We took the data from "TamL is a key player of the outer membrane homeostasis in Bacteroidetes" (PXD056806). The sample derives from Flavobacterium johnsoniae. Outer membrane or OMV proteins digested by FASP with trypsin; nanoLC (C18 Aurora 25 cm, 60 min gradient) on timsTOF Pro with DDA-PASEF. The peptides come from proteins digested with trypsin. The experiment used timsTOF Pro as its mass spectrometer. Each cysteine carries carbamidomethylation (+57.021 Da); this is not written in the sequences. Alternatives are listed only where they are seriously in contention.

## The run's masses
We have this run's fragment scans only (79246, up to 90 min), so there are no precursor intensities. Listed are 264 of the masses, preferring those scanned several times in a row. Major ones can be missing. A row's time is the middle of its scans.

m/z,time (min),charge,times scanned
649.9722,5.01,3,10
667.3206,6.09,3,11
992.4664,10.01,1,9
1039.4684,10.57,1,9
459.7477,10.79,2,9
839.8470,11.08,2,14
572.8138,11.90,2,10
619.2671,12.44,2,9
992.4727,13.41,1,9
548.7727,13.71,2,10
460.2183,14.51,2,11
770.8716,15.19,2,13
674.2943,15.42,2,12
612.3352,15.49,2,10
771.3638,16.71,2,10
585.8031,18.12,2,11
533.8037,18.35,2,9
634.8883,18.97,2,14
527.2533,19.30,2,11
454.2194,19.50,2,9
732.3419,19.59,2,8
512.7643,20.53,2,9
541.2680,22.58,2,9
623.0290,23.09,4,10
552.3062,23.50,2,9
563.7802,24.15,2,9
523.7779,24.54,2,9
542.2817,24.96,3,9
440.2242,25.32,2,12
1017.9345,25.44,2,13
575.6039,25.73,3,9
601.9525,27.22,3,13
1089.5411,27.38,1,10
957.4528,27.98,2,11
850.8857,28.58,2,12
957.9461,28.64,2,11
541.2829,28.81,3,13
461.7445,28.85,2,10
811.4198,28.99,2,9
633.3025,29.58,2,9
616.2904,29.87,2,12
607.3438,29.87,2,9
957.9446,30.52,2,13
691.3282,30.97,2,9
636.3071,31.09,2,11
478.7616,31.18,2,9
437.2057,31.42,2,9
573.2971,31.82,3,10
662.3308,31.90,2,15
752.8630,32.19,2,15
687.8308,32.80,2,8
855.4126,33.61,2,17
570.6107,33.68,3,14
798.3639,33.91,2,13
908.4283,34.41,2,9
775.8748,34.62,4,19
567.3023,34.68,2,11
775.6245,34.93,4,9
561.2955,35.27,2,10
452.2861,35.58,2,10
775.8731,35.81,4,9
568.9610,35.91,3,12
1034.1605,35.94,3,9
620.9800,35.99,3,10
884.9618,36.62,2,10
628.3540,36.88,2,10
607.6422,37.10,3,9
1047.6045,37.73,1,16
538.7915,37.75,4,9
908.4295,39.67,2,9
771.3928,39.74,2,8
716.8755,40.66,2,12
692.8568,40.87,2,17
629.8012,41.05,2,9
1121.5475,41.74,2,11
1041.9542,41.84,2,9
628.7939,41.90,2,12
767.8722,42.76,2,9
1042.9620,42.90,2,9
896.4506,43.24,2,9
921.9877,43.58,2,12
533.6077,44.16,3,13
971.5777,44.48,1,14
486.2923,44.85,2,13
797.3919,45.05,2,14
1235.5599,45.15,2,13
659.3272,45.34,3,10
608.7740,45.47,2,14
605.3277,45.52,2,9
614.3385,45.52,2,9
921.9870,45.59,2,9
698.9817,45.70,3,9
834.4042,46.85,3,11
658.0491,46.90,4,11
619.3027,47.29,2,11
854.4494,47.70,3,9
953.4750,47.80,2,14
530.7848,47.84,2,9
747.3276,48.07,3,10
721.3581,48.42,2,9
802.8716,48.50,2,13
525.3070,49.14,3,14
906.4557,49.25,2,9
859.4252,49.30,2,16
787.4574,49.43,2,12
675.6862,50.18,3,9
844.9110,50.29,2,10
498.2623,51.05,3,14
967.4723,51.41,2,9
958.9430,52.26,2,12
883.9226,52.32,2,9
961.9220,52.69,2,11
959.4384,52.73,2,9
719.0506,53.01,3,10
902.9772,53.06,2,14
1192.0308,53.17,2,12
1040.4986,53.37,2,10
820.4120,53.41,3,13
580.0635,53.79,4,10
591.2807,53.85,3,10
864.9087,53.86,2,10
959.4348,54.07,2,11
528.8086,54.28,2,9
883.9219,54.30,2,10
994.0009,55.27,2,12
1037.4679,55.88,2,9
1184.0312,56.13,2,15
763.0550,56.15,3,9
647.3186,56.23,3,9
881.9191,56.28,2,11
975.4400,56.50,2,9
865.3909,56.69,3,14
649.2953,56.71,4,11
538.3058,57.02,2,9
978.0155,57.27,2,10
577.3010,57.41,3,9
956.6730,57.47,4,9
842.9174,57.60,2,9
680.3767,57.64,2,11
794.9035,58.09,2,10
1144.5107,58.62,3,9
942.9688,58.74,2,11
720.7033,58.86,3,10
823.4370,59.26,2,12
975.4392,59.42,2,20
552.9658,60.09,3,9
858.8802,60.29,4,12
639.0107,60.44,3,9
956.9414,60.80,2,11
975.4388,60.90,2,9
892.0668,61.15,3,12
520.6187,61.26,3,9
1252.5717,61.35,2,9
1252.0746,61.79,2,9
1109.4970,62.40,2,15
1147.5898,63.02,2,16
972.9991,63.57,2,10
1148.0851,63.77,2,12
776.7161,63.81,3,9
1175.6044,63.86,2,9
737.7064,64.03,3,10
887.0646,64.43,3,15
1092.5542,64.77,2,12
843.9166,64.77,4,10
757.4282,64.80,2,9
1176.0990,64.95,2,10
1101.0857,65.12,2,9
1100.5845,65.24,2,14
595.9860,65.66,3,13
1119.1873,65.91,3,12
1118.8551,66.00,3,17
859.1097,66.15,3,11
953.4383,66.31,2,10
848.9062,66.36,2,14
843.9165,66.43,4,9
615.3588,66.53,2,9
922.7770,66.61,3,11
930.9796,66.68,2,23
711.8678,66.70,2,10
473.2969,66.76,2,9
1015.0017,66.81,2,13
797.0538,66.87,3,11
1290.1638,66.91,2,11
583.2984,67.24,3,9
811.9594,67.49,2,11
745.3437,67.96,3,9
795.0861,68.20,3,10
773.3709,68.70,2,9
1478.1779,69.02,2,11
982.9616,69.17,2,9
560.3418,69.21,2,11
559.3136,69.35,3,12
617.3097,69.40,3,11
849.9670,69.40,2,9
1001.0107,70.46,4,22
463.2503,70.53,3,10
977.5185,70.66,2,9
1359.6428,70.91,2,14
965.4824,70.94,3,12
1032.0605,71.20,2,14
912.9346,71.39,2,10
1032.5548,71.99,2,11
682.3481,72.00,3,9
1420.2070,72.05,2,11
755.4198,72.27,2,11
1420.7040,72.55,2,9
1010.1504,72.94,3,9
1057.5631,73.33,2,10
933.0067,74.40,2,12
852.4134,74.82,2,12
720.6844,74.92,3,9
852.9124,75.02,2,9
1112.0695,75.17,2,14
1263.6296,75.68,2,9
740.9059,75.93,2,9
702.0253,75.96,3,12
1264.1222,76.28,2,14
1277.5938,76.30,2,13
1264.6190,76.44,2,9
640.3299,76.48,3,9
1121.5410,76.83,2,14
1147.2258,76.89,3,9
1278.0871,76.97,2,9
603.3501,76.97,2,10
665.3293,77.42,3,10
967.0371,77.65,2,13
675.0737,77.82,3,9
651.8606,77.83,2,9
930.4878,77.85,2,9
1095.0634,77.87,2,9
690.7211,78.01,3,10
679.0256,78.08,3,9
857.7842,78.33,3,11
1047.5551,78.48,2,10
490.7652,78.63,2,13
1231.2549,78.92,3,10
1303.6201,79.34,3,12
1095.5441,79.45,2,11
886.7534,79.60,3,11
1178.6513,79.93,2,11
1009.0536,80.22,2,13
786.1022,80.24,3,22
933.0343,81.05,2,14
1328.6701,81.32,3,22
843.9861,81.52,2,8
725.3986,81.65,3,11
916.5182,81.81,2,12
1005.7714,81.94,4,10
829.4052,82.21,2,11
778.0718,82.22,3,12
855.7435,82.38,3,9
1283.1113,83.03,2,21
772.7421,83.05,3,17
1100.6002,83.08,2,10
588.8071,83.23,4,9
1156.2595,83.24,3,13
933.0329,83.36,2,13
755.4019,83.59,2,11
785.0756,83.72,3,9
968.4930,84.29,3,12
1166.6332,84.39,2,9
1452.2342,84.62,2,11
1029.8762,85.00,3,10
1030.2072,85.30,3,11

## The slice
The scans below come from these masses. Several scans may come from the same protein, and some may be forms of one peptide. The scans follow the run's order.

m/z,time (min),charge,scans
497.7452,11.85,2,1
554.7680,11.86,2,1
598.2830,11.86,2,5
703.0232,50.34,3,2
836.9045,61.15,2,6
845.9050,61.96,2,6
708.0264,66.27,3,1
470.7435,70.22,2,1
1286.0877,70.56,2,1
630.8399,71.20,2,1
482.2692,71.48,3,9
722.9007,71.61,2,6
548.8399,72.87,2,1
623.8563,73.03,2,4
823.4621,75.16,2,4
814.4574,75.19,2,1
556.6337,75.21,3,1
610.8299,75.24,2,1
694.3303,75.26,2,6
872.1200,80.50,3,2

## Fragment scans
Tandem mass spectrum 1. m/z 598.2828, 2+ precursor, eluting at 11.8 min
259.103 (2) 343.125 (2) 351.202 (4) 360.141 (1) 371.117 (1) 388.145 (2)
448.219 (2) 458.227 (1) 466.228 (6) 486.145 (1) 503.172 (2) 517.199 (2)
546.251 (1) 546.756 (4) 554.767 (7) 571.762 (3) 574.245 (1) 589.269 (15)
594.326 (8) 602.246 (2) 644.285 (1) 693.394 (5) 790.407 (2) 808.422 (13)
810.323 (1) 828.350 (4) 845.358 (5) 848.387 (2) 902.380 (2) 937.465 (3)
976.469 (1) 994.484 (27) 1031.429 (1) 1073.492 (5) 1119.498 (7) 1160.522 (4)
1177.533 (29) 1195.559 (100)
Proposed peptide: SNGEDVKDGFK [0.99]
From: Outer membrane protein beta-barrel domain-containing protein (Fjoh_0125, A5FNR0)
Fragment matches: 351.202 -> y3 | 466.228 -> y4 | 594.326 -> y5 | 693.394 -> y6 | 808.422 -> y7 | 937.465 -> y8 | 994.484 -> y9 | 554.767 -> y10++ | 259.103 -> b3 | 388.145 -> b4 | 503.172 -> b5 | 602.246 -> b6 | 845.358 -> b8 | 902.380 -> b9 | 448.219 -> y4-H2O | 790.407 -> y7-H2O | 976.469 -> y9-H2O | 546.251 -> y10-NH3++ | 371.117 -> b4-NH3 | 486.145 -> b5-NH3 | 828.350 -> b8-NH3 | 1031.429 -> b10-H2O | 574.245 -> a6 | 589.269 -> p-H2O++ | 1195.559 -> p | 458.227 -> internal DVKD

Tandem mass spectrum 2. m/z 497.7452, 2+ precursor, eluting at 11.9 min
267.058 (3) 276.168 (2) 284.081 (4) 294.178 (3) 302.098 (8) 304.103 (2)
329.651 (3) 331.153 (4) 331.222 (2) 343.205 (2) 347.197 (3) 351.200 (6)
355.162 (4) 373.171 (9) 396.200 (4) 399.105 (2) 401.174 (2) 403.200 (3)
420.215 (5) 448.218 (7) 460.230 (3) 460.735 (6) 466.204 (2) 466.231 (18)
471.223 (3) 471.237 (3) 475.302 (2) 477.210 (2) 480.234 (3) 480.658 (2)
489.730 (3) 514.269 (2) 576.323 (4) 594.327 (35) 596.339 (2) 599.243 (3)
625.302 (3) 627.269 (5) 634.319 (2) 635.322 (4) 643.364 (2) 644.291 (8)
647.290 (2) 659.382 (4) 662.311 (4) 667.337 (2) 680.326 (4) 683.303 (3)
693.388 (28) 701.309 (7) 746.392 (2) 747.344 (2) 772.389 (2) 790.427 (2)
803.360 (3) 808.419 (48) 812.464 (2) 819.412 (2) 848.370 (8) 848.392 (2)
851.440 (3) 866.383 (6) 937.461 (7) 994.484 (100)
Relative to scan 1, the neutral mass is about 201.08 Da lighter. Shared peaks include scan 1's y3, y4, y5, y6, y7 and y8. Shifted by that mass: scan 1's b5 to 302.098 (b3 here), b6 to 401.174 (b4 here), b8 to 644.291 (b6 here), b9 to 701.309 (b7 here).
Proposed peptide: GEDVKDGFK [0.99]
From: Outer membrane protein beta-barrel domain-containing protein (Fjoh_0125, A5FNR0)
Fragment matches: 294.178 -> y2 | 351.200 -> y3 | 466.231 -> y4 | 594.327 -> y5 | 693.388 -> y6 | 347.197 -> y6++ | 808.419 -> y7 | 937.461 -> y8 | 302.098 -> b3 | 401.174 -> b4 | 644.291 -> b6 | 701.309 -> b7 | 848.370 -> b8 | 276.168 -> y2-H2O | 448.218 -> y4-H2O | 576.323 -> y5-H2O | 396.200 -> y7-NH3++ | 460.230 -> y8-H2O++ | 627.269 -> b6-NH3 | 683.303 -> b7-H2O | 373.171 -> a4 | 994.484 -> p

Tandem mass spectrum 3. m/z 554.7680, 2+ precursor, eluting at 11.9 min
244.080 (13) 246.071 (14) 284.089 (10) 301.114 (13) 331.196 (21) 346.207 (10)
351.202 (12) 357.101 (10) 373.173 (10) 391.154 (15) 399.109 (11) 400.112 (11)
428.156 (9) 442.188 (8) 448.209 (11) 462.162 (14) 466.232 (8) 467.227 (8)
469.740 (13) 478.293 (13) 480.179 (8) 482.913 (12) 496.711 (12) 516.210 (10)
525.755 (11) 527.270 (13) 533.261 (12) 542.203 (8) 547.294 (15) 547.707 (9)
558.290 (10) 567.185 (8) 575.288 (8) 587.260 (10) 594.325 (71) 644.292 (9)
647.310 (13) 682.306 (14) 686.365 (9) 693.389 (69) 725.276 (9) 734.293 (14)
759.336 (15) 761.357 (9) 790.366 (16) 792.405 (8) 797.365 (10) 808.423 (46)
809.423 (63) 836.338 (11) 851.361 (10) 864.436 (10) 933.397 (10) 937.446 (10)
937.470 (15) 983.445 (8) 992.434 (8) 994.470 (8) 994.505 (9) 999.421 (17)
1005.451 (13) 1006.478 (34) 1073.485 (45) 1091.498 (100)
Relative to scan 1, the neutral mass is about 87.03 Da lighter. The peaks in common include scan 1's y3, y4, y5, y6, y7, y8 and y9. Moved by the same mass: that scan's b4 to 301.114 (b3 here).
Proposed peptide: NGEDVKDGFK [0.99]
From: Outer membrane protein beta-barrel domain-containing protein (Fjoh_0125, A5FNR0)
Fragment matches: 351.202 -> y3 | 466.232 -> y4 | 594.325 -> y5 | 693.389 -> y6 | 808.423 -> y7 | 937.470 -> y8 | 994.470 -> y9 | 301.114 -> b3 | 284.089 -> b3-NH3 | 399.109 -> b4-NH3

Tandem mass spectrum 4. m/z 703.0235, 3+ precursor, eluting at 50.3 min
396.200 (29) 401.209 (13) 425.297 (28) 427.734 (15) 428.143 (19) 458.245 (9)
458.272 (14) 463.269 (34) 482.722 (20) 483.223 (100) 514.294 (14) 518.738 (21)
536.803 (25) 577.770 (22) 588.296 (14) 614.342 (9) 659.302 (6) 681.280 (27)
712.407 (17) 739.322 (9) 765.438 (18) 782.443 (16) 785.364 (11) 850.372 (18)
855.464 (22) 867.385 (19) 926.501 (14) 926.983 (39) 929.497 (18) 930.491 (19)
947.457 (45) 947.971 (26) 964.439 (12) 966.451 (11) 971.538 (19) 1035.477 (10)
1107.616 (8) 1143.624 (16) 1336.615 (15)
Proposed peptide: TIEAVKETVTAPQDFAGSDK [0.90]
From: Dihydrolipoamide acetyltransferase component of pyruvate dehydrogenase complex (Fjoh_4988, A5F9X8)
Fragment matches: 739.322 -> y7 | 867.385 -> y8 | 964.439 -> y9 | 482.722 -> y9++ | 1035.477 -> y10 | 1336.615 -> y13 | 514.294 -> b5 | 971.538 -> b9 | 536.803 -> b10++ | 1143.624 -> b11 | 850.372 -> y8-NH3 | 427.734 -> b8-H2O++

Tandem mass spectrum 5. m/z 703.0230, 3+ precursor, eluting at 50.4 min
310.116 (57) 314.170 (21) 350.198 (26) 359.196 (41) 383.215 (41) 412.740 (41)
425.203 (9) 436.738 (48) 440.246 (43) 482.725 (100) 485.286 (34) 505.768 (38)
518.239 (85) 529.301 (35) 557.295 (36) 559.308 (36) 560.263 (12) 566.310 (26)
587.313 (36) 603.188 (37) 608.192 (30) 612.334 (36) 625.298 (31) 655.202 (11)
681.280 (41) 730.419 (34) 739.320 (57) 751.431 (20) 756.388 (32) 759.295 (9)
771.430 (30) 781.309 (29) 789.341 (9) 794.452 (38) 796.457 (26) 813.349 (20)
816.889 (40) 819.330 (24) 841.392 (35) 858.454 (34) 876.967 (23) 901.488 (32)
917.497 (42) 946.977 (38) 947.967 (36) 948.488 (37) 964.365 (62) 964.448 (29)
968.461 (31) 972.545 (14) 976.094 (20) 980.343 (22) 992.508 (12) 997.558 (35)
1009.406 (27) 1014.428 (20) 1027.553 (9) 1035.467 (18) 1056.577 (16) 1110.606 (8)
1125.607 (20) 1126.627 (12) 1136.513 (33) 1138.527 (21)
Same precursor as scan 4 and at about the same time. The peaks in common include scan 4's y7, y9, y9++ and y10.
Proposed peptide: TIEAVKETVTAPQDFAGSDK [0.90]
From: Dihydrolipoamide acetyltransferase component of pyruvate dehydrogenase complex (Fjoh_4988, A5F9X8)
Fragment matches: 739.320 -> y7 | 964.448 -> y9 | 482.725 -> y9++ | 1035.467 -> y10 | 518.239 -> y10++ | 1136.513 -> y11 | 946.977 -> y18++ | 771.430 -> b7 | 436.738 -> b8++ | 1125.607 -> b11-H2O | 612.334 -> b12-NH3++ | 314.170 -> internal IEA

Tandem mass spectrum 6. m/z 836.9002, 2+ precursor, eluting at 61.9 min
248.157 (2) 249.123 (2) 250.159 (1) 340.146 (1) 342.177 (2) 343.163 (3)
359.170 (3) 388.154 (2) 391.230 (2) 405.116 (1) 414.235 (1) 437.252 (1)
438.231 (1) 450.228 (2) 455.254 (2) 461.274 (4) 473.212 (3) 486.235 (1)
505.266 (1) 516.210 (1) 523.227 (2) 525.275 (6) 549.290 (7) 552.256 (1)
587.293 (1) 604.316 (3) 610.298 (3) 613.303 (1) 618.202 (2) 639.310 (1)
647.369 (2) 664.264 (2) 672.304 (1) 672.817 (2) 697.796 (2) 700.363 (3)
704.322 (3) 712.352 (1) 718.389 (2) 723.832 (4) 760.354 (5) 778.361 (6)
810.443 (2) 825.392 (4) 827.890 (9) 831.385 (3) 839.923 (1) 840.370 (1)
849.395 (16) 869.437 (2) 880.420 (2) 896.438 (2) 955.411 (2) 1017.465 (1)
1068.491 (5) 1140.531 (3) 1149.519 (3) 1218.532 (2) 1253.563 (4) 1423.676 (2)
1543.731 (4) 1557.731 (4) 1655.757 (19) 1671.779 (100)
Proposed peptide: GGLNLS[-18.0106]NWAGGDVSDTK [0.75]; GGLNLSNWAGGD[-18.0106]VSDTK [0.10]
From: Outer membrane protein beta-barrel domain-containing protein (Fjoh_0125, A5FNR0)
Fragment matches (best match): 248.157 -> y2 | 450.228 -> y4 | 549.290 -> y5 | 778.361 -> y8 | 849.395 -> y9 | 1149.519 -> y11 | 1218.532 -> y12 | 342.177 -> b4 | 455.254 -> b5 | 704.322 -> y7-NH3 | 760.354 -> y8-H2O | 831.385 -> y9-H2O | 1017.465 -> y10-H2O | 437.252 -> b5-H2O | 438.231 -> b5-NH3 | 827.890 -> p-H2O++

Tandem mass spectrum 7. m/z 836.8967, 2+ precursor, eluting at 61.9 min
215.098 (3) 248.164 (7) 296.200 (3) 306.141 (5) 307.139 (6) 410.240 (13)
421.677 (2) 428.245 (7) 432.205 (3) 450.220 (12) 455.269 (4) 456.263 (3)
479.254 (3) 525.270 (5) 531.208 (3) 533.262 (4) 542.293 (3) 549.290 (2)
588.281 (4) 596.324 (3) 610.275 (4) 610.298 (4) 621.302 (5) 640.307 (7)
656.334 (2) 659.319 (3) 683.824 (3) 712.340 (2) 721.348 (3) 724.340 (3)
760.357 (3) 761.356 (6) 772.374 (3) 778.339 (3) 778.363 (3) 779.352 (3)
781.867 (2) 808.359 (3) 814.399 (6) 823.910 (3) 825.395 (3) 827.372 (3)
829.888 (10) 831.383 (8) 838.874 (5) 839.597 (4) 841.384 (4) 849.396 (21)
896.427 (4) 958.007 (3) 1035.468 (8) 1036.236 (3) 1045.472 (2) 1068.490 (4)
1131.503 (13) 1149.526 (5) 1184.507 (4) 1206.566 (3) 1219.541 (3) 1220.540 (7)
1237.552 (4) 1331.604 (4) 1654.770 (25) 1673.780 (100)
Proposed peptide: GGLNLS[-18.0106]NWAGGDVSDTK [0.65]
From: Outer membrane protein beta-barrel domain-containing protein (Fjoh_0125, A5FNR0), if the peptide is right
Fragment matches: 248.164 -> y2 | 450.220 -> y4 | 549.290 -> y5 | 721.348 -> y7 | 778.363 -> y8 | 849.396 -> y9 | 1035.468 -> y10 | 1149.526 -> y11 | 1331.604 -> y13 | 455.269 -> b5 | 432.205 -> y4-H2O | 760.357 -> y8-H2O | 831.383 -> y9-H2O | 1131.503 -> y11-H2O | 621.302 -> b7-NH3 | 1206.566 -> b13-NH3 | 410.240 -> internal LNLS[-18.0106]

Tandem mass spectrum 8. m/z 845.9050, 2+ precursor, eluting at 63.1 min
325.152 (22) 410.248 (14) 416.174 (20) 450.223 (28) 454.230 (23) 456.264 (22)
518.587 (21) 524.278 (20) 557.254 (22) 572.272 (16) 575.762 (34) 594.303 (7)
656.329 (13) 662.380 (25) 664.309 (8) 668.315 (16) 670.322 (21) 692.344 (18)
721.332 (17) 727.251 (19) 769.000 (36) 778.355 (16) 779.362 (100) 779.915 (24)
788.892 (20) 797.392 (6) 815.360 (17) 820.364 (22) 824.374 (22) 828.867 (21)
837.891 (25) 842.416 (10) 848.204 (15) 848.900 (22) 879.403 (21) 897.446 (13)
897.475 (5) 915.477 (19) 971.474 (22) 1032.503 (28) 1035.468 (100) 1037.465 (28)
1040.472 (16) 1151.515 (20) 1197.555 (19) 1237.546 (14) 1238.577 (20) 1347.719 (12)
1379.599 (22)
Proposed peptide: GGLNLSNWAGGDVSDTK [0.90]
From: Outer membrane protein beta-barrel domain-containing protein (Fjoh_0125, A5FNR0)
Fragment matches: 450.223 -> y4 | 664.309 -> y6 | 721.332 -> y7 | 778.355 -> y8 | 1035.468 -> y10 | 788.892 -> y15++ | 656.329 -> b7 | 842.416 -> b8 | 325.152 -> b4-NH3 | 524.278 -> b6-H2O

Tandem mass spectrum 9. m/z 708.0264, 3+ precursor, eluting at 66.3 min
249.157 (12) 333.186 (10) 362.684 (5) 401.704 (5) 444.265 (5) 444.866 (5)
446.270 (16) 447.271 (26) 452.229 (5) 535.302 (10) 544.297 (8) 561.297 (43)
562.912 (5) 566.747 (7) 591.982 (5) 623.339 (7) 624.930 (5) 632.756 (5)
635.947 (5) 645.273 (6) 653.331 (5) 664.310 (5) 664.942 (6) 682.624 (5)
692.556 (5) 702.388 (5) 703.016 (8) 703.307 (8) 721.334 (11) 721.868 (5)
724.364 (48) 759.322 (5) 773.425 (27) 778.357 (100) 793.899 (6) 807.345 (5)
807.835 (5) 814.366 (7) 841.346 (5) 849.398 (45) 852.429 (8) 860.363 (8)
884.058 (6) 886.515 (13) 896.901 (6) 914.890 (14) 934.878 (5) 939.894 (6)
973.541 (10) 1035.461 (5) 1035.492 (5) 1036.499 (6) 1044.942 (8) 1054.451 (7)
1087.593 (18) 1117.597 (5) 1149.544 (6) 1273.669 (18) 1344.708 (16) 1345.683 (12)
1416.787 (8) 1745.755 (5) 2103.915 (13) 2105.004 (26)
Compared with scan 8, the neutral mass is about 431.26 Da heavier. Recurring here: scan 8's y6, y7, y8 and y10. Shifted by that mass: that scan's b7 to 1087.593 (b11 here), b8 to 1273.669 (b12 here).
Proposed peptide: FGVKGGLNLSNWAGGDVSDTK [0.90]
From: Outer membrane protein beta-barrel domain-containing protein (Fjoh_0125, A5FNR0)
Fragment matches: 664.310 -> y6 | 721.334 -> y7 | 778.357 -> y8 | 849.398 -> y9 | 1035.461 -> y10 | 773.425 -> b8 | 886.515 -> b9 | 973.541 -> b10 | 1087.593 -> b11 | 544.297 -> b11++ | 1273.669 -> b12 | 1344.708 -> b13 | 566.747 -> y11-NH3++ | 535.302 -> b11-H2O++

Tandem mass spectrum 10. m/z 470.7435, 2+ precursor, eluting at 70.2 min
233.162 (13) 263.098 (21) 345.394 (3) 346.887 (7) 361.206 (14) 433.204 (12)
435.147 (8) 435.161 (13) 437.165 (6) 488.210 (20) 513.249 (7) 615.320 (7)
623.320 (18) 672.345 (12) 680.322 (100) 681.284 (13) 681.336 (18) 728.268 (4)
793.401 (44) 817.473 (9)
Proposed peptide: FLGDFDVK [0.95]
From: Outer membrane protein beta-barrel domain-containing protein (Fjoh_0125, A5FNR0)
Fragment matches: 361.206 -> y3 | 680.322 -> y6 | 793.401 -> y7 | 433.204 -> b4 | 233.162 -> a2

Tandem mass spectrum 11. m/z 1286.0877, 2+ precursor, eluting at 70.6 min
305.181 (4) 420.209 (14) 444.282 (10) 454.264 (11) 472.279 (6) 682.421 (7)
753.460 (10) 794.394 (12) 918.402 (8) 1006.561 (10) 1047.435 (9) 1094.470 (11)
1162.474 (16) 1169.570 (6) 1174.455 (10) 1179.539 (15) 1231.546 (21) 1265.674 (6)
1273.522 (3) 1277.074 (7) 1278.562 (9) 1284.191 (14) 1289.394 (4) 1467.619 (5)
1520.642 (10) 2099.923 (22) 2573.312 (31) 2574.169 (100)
Proposed peptide: TIGLSPLADNADIENEGDYYDSAK [0.90]
From: Outer membrane protein beta-barrel domain-containing protein (Fjoh_0125, A5FNR0)
Fragment matches: 305.181 -> y3 | 420.209 -> y4 | 918.402 -> y8 | 1047.435 -> y9 | 2099.923 -> y19 | 472.279 -> b5 | 682.421 -> b7 | 753.460 -> b8 | 454.264 -> b5-H2O | 444.282 -> a5 | 1277.074 -> p-H2O++

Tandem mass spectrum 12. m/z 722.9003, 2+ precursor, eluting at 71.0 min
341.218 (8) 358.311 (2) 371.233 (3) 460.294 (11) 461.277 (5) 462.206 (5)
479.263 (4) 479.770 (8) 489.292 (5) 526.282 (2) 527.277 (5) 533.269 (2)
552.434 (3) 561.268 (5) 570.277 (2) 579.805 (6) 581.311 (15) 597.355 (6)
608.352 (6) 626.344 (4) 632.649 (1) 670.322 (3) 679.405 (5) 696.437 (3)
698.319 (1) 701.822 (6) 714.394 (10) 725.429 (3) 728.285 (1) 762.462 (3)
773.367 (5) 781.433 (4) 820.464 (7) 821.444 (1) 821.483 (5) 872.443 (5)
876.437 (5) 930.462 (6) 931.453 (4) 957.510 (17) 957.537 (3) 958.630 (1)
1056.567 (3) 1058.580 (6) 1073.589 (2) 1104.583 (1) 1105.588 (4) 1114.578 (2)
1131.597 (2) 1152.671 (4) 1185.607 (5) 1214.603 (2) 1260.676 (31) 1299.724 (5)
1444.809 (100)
Proposed peptide: ALVGFHVGGFAEIK [0.99]
From: Outer membrane protein beta-barrel domain-containing protein (Fjoh_0125, A5FNR0)
Fragment matches: 820.464 -> y8 | 957.510 -> y9 | 479.263 -> y9++ | 1104.583 -> y10 | 581.311 -> y11++ | 1260.676 -> y12 | 341.218 -> b4 | 781.433 -> b8 | 1056.567 -> b11 | 1185.607 -> b12 | 371.233 -> y3-H2O | 714.394 -> p-NH3++

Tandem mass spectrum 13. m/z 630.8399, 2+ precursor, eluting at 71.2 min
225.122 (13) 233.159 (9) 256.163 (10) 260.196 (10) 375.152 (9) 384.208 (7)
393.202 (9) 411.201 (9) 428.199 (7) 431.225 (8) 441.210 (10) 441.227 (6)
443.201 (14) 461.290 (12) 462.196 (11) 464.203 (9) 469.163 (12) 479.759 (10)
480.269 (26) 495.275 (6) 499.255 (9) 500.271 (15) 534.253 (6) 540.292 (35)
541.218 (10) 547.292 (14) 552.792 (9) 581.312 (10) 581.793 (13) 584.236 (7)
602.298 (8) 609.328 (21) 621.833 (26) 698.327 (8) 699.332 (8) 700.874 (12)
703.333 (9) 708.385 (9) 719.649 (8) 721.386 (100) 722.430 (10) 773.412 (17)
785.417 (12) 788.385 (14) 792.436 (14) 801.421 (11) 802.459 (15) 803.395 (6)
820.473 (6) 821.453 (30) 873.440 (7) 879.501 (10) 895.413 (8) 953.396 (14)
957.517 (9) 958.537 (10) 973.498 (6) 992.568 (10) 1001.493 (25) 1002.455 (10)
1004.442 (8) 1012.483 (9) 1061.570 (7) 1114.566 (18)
Relative to scan 12, the neutral mass is about 184.12 Da lighter. The peaks in common include that scan's y8, y9 and y11++. Moved by the same mass: that scan's b12 to 1001.493 (b10 here).
Proposed peptide: VGFHVGGFAEIK [0.99]
From: Outer membrane protein beta-barrel domain-containing protein (Fjoh_0125, A5FNR0)
Fragment matches: 260.196 -> y2 | 721.386 -> y7 | 820.473 -> y8 | 957.517 -> y9 | 552.792 -> y10++ | 581.312 -> y11++ | 441.227 -> b4 | 540.292 -> b5 | 1001.493 -> b10 | 1114.566 -> b11 | 802.459 -> y8-H2O | 621.833 -> p-H2O++

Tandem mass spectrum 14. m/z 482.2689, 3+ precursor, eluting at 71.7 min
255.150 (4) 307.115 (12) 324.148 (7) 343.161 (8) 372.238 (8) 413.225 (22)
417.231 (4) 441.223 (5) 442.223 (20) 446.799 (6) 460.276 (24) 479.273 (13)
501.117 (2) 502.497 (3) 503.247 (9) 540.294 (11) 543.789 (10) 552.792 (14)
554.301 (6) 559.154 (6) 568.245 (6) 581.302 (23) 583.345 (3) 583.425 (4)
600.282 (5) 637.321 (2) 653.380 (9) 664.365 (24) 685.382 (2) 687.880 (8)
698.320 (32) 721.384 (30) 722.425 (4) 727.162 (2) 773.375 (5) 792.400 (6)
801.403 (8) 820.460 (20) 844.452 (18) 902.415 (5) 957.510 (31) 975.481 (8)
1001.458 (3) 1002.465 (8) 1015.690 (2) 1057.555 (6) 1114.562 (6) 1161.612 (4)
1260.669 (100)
Same neutral mass as scan 12, at another charge. Shared peaks include that scan's y8, y9, y11++ and y12.
Proposed peptide: ALVGFHVGGFAEIK [0.99]
From: Outer membrane protein beta-barrel domain-containing protein (Fjoh_0125, A5FNR0)
Fragment matches: 460.276 -> y4 | 664.365 -> y6 | 721.384 -> y7 | 820.460 -> y8 | 957.510 -> y9 | 552.792 -> y10++ | 1161.612 -> y11 | 581.302 -> y11++ | 1260.669 -> y12 | 543.789 -> y10-H2O++ | 441.223 -> internal VGFH

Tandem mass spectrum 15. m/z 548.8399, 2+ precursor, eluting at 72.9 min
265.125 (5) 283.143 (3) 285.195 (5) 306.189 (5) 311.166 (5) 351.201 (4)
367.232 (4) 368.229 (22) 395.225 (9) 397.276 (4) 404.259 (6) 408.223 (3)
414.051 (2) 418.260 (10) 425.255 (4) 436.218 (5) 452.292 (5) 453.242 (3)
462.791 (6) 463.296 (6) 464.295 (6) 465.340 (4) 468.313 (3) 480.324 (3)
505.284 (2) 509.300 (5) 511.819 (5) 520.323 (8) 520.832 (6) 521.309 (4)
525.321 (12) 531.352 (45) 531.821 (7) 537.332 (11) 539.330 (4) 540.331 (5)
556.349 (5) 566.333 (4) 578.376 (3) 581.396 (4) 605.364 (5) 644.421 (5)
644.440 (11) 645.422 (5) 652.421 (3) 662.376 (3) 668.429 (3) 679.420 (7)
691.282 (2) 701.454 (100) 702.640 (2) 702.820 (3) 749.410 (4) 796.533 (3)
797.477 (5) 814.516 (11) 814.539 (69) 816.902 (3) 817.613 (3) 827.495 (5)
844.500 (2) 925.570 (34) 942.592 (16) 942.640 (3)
Proposed peptide: GPQLGILLSAK [0.90]; GPQIGILLSAK [0.10]
From: Outer membrane protein beta-barrel domain-containing protein (Fjoh_0125, A5FNR0)
Fragment matches (best match): 418.260 -> y4 | 531.352 -> y5 | 644.440 -> y6 | 701.454 -> y7 | 814.539 -> y8 | 942.592 -> y9 | 520.323 -> y10++ | 283.143 -> b3 | 453.242 -> b5 | 566.333 -> b6 | 679.420 -> b7 | 796.533 -> y8-H2O | 925.570 -> y9-NH3 | 462.791 -> y9-H2O++ | 463.296 -> y9-NH3++ | 511.819 -> y10-NH3++ | 265.125 -> b3-H2O | 436.218 -> b5-NH3 | 662.376 -> b7-NH3 | 540.331 -> p-NH3++

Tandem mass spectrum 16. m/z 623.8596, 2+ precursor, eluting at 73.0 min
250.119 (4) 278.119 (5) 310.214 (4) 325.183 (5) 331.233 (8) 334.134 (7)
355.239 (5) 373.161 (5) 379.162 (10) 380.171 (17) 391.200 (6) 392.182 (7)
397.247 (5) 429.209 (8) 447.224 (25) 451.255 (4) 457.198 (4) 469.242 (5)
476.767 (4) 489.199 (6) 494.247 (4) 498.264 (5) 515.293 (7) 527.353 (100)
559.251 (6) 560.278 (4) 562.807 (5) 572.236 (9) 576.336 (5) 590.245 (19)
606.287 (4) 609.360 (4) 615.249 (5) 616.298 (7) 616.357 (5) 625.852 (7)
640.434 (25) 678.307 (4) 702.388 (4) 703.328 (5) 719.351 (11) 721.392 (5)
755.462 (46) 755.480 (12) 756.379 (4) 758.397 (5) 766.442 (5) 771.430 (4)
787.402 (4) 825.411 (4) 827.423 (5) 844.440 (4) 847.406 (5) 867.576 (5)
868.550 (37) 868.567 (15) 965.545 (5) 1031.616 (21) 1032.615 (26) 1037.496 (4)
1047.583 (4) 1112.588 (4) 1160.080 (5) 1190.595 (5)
Proposed peptide: TNYLN[+0.9840]IPVLAK [0.99]
From: Outer membrane protein beta-barrel domain-containing protein (Fjoh_0125, A5FNR0)
Fragment matches: 331.233 -> y3 | 527.353 -> y5 | 640.434 -> y6 | 755.462 -> y7 | 868.550 -> y8 | 1031.616 -> y9 | 379.162 -> b3 | 590.245 -> b5-NH3 | 703.328 -> b6-NH3 | 310.214 -> internal IPV | 391.200 -> internal NYL | 392.182 -> internal YLN[+0.9840] | 1032.615 -> y9 isotope

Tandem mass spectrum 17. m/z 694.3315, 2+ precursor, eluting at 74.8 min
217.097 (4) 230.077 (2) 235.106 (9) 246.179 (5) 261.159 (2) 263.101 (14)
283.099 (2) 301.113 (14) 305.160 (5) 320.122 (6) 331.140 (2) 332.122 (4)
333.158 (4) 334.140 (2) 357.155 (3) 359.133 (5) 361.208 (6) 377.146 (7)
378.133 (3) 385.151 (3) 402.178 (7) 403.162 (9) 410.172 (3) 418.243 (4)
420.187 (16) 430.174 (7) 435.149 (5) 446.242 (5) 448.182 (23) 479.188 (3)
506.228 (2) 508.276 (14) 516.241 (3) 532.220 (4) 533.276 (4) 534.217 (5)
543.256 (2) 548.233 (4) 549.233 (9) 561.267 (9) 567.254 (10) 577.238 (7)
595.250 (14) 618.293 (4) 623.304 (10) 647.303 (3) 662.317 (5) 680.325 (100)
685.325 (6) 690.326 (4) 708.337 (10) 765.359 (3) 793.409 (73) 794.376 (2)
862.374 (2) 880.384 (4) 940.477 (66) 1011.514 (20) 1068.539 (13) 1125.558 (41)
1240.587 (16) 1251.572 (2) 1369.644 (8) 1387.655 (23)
Against scan 10, the neutral mass is about 447.18 Da heavier. Recurring here: scan 10's y3, y6 and y7. Moved by the same mass: that scan's b4 to 880.384 (b9 here).
Proposed peptide: FDGGAFLGDFDVK [0.99]
From: Outer membrane protein beta-barrel domain-containing protein (Fjoh_0125, A5FNR0)
Fragment matches: 246.179 -> y2 | 361.208 -> y3 | 508.276 -> y4 | 623.304 -> y5 | 680.325 -> y6 | 793.409 -> y7 | 940.477 -> y8 | 1011.514 -> y9 | 1068.539 -> y10 | 1125.558 -> y11 | 1240.587 -> y12 | 263.101 -> b2 | 320.122 -> b3 | 377.146 -> b4 | 448.182 -> b5 | 595.250 -> b6 | 708.337 -> b7 | 765.359 -> b8 | 880.384 -> b9 | 662.317 -> y6-H2O | 359.133 -> b4-H2O | 430.174 -> b5-H2O | 577.238 -> b6-H2O | 690.326 -> b7-H2O | 862.374 -> b9-H2O | 235.106 -> a2 | 420.187 -> a5 | 567.254 -> a6 | 685.325 -> p-H2O++ | 1387.655 -> p | 230.077 -> internal DGG | 261.159 -> internal FL | 301.113 -> internal DGGA | 333.158 -> internal GGAF | 378.133 -> internal DFD | 435.149 -> internal GDFD

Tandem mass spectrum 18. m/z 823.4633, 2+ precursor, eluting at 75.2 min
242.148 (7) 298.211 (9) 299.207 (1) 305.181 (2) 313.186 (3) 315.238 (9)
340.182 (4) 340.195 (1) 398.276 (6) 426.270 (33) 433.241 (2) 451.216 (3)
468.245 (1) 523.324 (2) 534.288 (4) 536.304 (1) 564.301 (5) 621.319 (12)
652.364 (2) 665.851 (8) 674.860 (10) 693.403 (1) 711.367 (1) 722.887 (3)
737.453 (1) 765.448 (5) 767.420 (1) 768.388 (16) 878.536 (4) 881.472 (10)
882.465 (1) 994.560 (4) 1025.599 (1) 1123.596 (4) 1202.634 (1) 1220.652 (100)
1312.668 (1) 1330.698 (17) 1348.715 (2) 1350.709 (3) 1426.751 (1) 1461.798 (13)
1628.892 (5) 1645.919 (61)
Proposed peptide: LAIQPELLFSTQGTK [0.99]
From: Outer membrane protein beta-barrel domain-containing protein (Fjoh_0125, A5FNR0)
Fragment matches: 305.181 -> y3 | 433.241 -> y4 | 534.288 -> y5 | 621.319 -> y6 | 768.388 -> y7 | 881.472 -> y8 | 994.560 -> y9 | 1123.596 -> y10 | 1220.652 -> y11 | 1348.715 -> y12 | 674.860 -> y12++ | 1461.798 -> y13 | 298.211 -> b3 | 426.270 -> b4 | 523.324 -> b5 | 652.364 -> b6 | 765.448 -> b7 | 878.536 -> b8 | 1025.599 -> b9 | 1202.634 -> y11-H2O | 1330.698 -> y12-H2O | 665.851 -> y12-H2O++ | 722.887 -> y13-NH3++ | 398.276 -> a4 | 737.453 -> a7 | 1645.919 -> p | 242.148 -> internal IQ | 313.186 -> internal AIQ | 468.245 -> internal IQPE

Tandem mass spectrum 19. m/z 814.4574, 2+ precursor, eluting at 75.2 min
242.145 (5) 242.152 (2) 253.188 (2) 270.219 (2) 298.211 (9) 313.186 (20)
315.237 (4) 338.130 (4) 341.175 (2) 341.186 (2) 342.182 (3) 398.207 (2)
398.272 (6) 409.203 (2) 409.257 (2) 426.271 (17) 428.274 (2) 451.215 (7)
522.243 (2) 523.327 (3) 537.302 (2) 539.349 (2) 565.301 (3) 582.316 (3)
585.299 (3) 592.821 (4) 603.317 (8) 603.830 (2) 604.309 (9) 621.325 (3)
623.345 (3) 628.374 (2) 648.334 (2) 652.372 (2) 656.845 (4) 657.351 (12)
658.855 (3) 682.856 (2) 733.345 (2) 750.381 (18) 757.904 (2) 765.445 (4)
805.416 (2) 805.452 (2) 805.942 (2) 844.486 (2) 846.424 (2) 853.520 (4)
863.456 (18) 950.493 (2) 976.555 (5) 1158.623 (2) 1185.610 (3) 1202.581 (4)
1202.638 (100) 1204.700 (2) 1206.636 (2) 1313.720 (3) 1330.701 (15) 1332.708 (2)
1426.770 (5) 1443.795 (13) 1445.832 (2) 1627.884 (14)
Compared with scan 18, the neutral mass is about 18.01 Da lighter. Recurring here: that scan's b3, b4, b5, b6 and b7. Shifted by that mass: that scan's y6 to 603.317, y7 to 750.381, y8 to 863.456, y9 to 976.555, y11 to 1202.638.
Proposed peptide: LAIQPELLFSTQGT[-18.0106]K [0.60]; LAIQPELLFST[-18.0106]QGTK [0.15]; LAIQPELLFS[-18.0106]TQGTK [0.10]
From: Outer membrane protein beta-barrel domain-containing protein (Fjoh_0125, A5FNR0)
Fragment matches (best match): 603.317 -> y6 | 750.381 -> y7 | 863.456 -> y8 | 976.555 -> y9 | 1202.638 -> y11 | 1330.701 -> y12 | 1443.795 -> y13 | 757.904 -> y14++ | 298.211 -> b3 | 426.271 -> b4 | 523.327 -> b5 | 652.372 -> b6 | 765.445 -> b7 | 398.207 -> y4-NH3 | 585.299 -> y6-H2O | 733.345 -> y7-NH3 | 846.424 -> y8-NH3 | 1185.610 -> y11-NH3 | 592.821 -> y11-H2O++ | 656.845 -> y12-H2O++ | 657.351 -> y12-NH3++ | 1426.770 -> y13-NH3 | 270.219 -> a3 | 805.452 -> p-H2O++ | 805.942 -> p-NH3++ | 242.152 -> internal IQ | 313.186 -> internal AIQ

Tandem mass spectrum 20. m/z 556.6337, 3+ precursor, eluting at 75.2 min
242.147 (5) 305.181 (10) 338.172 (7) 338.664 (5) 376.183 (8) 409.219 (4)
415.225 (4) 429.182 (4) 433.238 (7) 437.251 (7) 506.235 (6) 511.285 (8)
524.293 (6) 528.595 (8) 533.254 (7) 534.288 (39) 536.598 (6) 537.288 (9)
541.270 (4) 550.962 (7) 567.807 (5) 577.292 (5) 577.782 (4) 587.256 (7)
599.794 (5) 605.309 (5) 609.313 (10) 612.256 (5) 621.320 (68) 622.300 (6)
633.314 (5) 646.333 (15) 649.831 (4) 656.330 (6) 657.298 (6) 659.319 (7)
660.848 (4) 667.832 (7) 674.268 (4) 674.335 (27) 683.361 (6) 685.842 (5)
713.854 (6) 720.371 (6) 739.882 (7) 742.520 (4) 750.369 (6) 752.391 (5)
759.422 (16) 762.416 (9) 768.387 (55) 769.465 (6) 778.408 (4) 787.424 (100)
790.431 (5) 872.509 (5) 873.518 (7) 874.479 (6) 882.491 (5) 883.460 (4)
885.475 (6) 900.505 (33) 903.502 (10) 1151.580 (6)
Relative to scan 18, this peptide measures about 21.97 Da heavier. Recurring here: that scan's y3, y4, y5, y6 and y7. Shifted by that mass, divided by the ion's charge: scan 18's b6 to 674.335, b7 to 787.424, b8 to 900.505, y12++ to 685.842.
Proposed peptide: LAIQPELLFSTQGTK with a sodium ion in place of a proton (+21.982 Da) (unlocalised) [0.90]
From: Outer membrane protein beta-barrel domain-containing protein (Fjoh_0125, A5FNR0)
Fragment matches: 305.181 -> y3 | 433.238 -> y4 | 534.288 -> y5 | 621.320 -> y6 | 768.387 -> y7 | 685.842 -> y12++ | 674.335 -> b6 | 787.424 -> b7 | 900.505 -> b8 | 415.225 -> y4-H2O | 750.369 -> y7-H2O | 376.183 -> y7-NH3++ | 656.330 -> b6-H2O | 882.491 -> b8-H2O | 550.962 -> p-NH3+++ | 242.147 -> internal IQ

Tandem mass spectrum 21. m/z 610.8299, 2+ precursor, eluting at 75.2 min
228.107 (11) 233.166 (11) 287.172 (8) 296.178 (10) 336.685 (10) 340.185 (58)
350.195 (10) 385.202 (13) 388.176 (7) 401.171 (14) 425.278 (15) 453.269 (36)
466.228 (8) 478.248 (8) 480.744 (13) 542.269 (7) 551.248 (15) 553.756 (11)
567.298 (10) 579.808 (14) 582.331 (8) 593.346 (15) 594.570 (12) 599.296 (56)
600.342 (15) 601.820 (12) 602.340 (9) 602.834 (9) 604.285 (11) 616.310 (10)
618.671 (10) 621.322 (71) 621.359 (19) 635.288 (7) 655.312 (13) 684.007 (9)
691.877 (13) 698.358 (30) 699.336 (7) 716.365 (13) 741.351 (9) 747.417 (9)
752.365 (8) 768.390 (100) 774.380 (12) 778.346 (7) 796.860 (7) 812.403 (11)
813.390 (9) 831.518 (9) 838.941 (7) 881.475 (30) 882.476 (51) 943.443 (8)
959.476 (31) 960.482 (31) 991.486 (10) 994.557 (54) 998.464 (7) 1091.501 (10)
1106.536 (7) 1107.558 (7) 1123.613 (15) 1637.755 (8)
Relative to scan 18, this peptide measures about 425.27 Da lighter. Shared peaks include that scan's y6, y7, y8, y9 and y10. Moved by the same mass: scan 18's b7 to 340.185 (b3 here), b8 to 453.269 (b4 here), b9 to 600.342 (b5 here).
Proposed peptide: PELLFSTQGTK [0.99]
From: Outer membrane protein beta-barrel domain-containing protein (Fjoh_0125, A5FNR0)
Fragment matches: 621.322 -> y6 | 768.390 -> y7 | 881.475 -> y8 | 994.557 -> y9 | 1123.613 -> y10 | 340.185 -> b3 | 453.269 -> b4 | 600.342 -> b5 | 287.172 -> y3-H2O | 582.331 -> b5-H2O | 425.278 -> a4 | 601.820 -> p-H2O++

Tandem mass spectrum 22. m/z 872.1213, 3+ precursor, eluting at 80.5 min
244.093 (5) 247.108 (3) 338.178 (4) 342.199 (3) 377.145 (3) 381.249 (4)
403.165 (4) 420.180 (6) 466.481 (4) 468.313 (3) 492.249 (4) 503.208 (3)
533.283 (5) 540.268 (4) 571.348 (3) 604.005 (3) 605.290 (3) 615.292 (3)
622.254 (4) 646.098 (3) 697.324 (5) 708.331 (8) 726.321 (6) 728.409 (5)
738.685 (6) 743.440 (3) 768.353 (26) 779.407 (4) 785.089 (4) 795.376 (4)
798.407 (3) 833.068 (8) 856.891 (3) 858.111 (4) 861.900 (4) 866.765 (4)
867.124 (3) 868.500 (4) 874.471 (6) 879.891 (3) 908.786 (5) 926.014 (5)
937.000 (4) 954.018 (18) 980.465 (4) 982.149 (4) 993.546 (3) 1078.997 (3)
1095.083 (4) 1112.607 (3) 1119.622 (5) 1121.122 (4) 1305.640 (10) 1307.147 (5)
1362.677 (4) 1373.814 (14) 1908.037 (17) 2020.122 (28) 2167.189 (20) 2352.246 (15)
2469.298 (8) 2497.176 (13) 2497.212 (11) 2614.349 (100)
Against scan 17, this peptide measures about 1226.69 Da heavier. Shared peaks include that scan's b4 and b7. Moved by the same mass: that scan's y7 to 2020.122 (y18 here), y8 to 2167.189 (y19 here), y11 to 2352.246 (y22 here).
Proposed peptide: FDGGAFLGDFDVKTNYLNIPVLAK [0.90]
From: Outer membrane protein beta-barrel domain-containing protein (Fjoh_0125, A5FNR0)
Fragment matches: 1373.814 -> y12 | 954.018 -> y17++ | 2020.122 -> y18 | 2167.189 -> y19 | 1119.622 -> y20++ | 2352.246 -> y22 | 377.145 -> b4 | 708.331 -> b7 | 2614.349 -> p | 381.249 -> internal PVLA | 492.249 -> internal TNYL

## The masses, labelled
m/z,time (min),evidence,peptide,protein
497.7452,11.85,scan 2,GEDVKDGFK,Outer membrane protein beta-barrel domain-containing protein (A5FNR0)
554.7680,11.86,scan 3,NGEDVKDGFK,Outer membrane protein beta-barrel domain-containing protein (A5FNR0)
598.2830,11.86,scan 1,SNGEDVKDGFK,Outer membrane protein beta-barrel domain-containing protein (A5FNR0)
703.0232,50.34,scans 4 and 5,TIEAVKETVTAPQDFAGSDK,Dihydrolipoamide acetyltransferase component of pyruvate dehydrogenase complex (A5F9X8)
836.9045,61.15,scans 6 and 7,GGLNLS[-18.0106]NWAGGDVSDTK (site uncertain),Outer membrane protein beta-barrel domain-containing protein (A5FNR0)
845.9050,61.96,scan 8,GGLNLSNWAGGDVSDTK,Outer membrane protein beta-barrel domain-containing protein (A5FNR0)
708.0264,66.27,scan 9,FGVKGGLNLSNWAGGDVSDTK,Outer membrane protein beta-barrel domain-containing protein (A5FNR0)
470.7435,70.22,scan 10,FLGDFDVK,Outer membrane protein beta-barrel domain-containing protein (A5FNR0)
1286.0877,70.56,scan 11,TIGLSPLADNADIENEGDYYDSAK,Outer membrane protein beta-barrel domain-containing protein (A5FNR0)
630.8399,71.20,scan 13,VGFHVGGFAEIK,Outer membrane protein beta-barrel domain-containing protein (A5FNR0)
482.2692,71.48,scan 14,ALVGFHVGGFAEIK,Outer membrane protein beta-barrel domain-containing protein (A5FNR0)
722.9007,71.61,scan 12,ALVGFHVGGFAEIK,Outer membrane protein beta-barrel domain-containing protein (A5FNR0)
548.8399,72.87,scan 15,GPQLGILLSAK,Outer membrane protein beta-barrel domain-containing protein (A5FNR0)
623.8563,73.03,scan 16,TNYLN[+0.9840]IPVLAK,Outer membrane protein beta-barrel domain-containing protein (A5FNR0)
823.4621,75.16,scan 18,LAIQPELLFSTQGTK,Outer membrane protein beta-barrel domain-containing protein (A5FNR0)
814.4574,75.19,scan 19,LAIQPELLFSTQGT[-18.0106]K (site uncertain),Outer membrane protein beta-barrel domain-containing protein (A5FNR0)
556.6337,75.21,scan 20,"LAIQPELLFSTQGTK plus a sodium ion in place of a proton (+21.982 Da), site not determined",Outer membrane protein beta-barrel domain-containing protein (A5FNR0)
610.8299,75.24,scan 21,PELLFSTQGTK,Outer membrane protein beta-barrel domain-containing protein (A5FNR0)
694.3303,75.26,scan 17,FDGGAFLGDFDVK,Outer membrane protein beta-barrel domain-containing protein (A5FNR0)
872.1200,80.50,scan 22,FDGGAFLGDFDVKTNYLNIPVLAK,Outer membrane protein beta-barrel domain-containing protein (A5FNR0)

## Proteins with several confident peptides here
- Scans 1, 2, 3, 6, 8, 9, 10, 11, 12, 13, 14, 15, 16, 17, 18, 19, 20, 21 and 22: 15 peptides of Outer membrane protein beta-barrel domain-containing protein (Fjoh_0125, A5FNR0). These scans cover residues 24-58, 63-101, 113-134 and 159-182 of its 194 residues. Scan 7 may belong here too.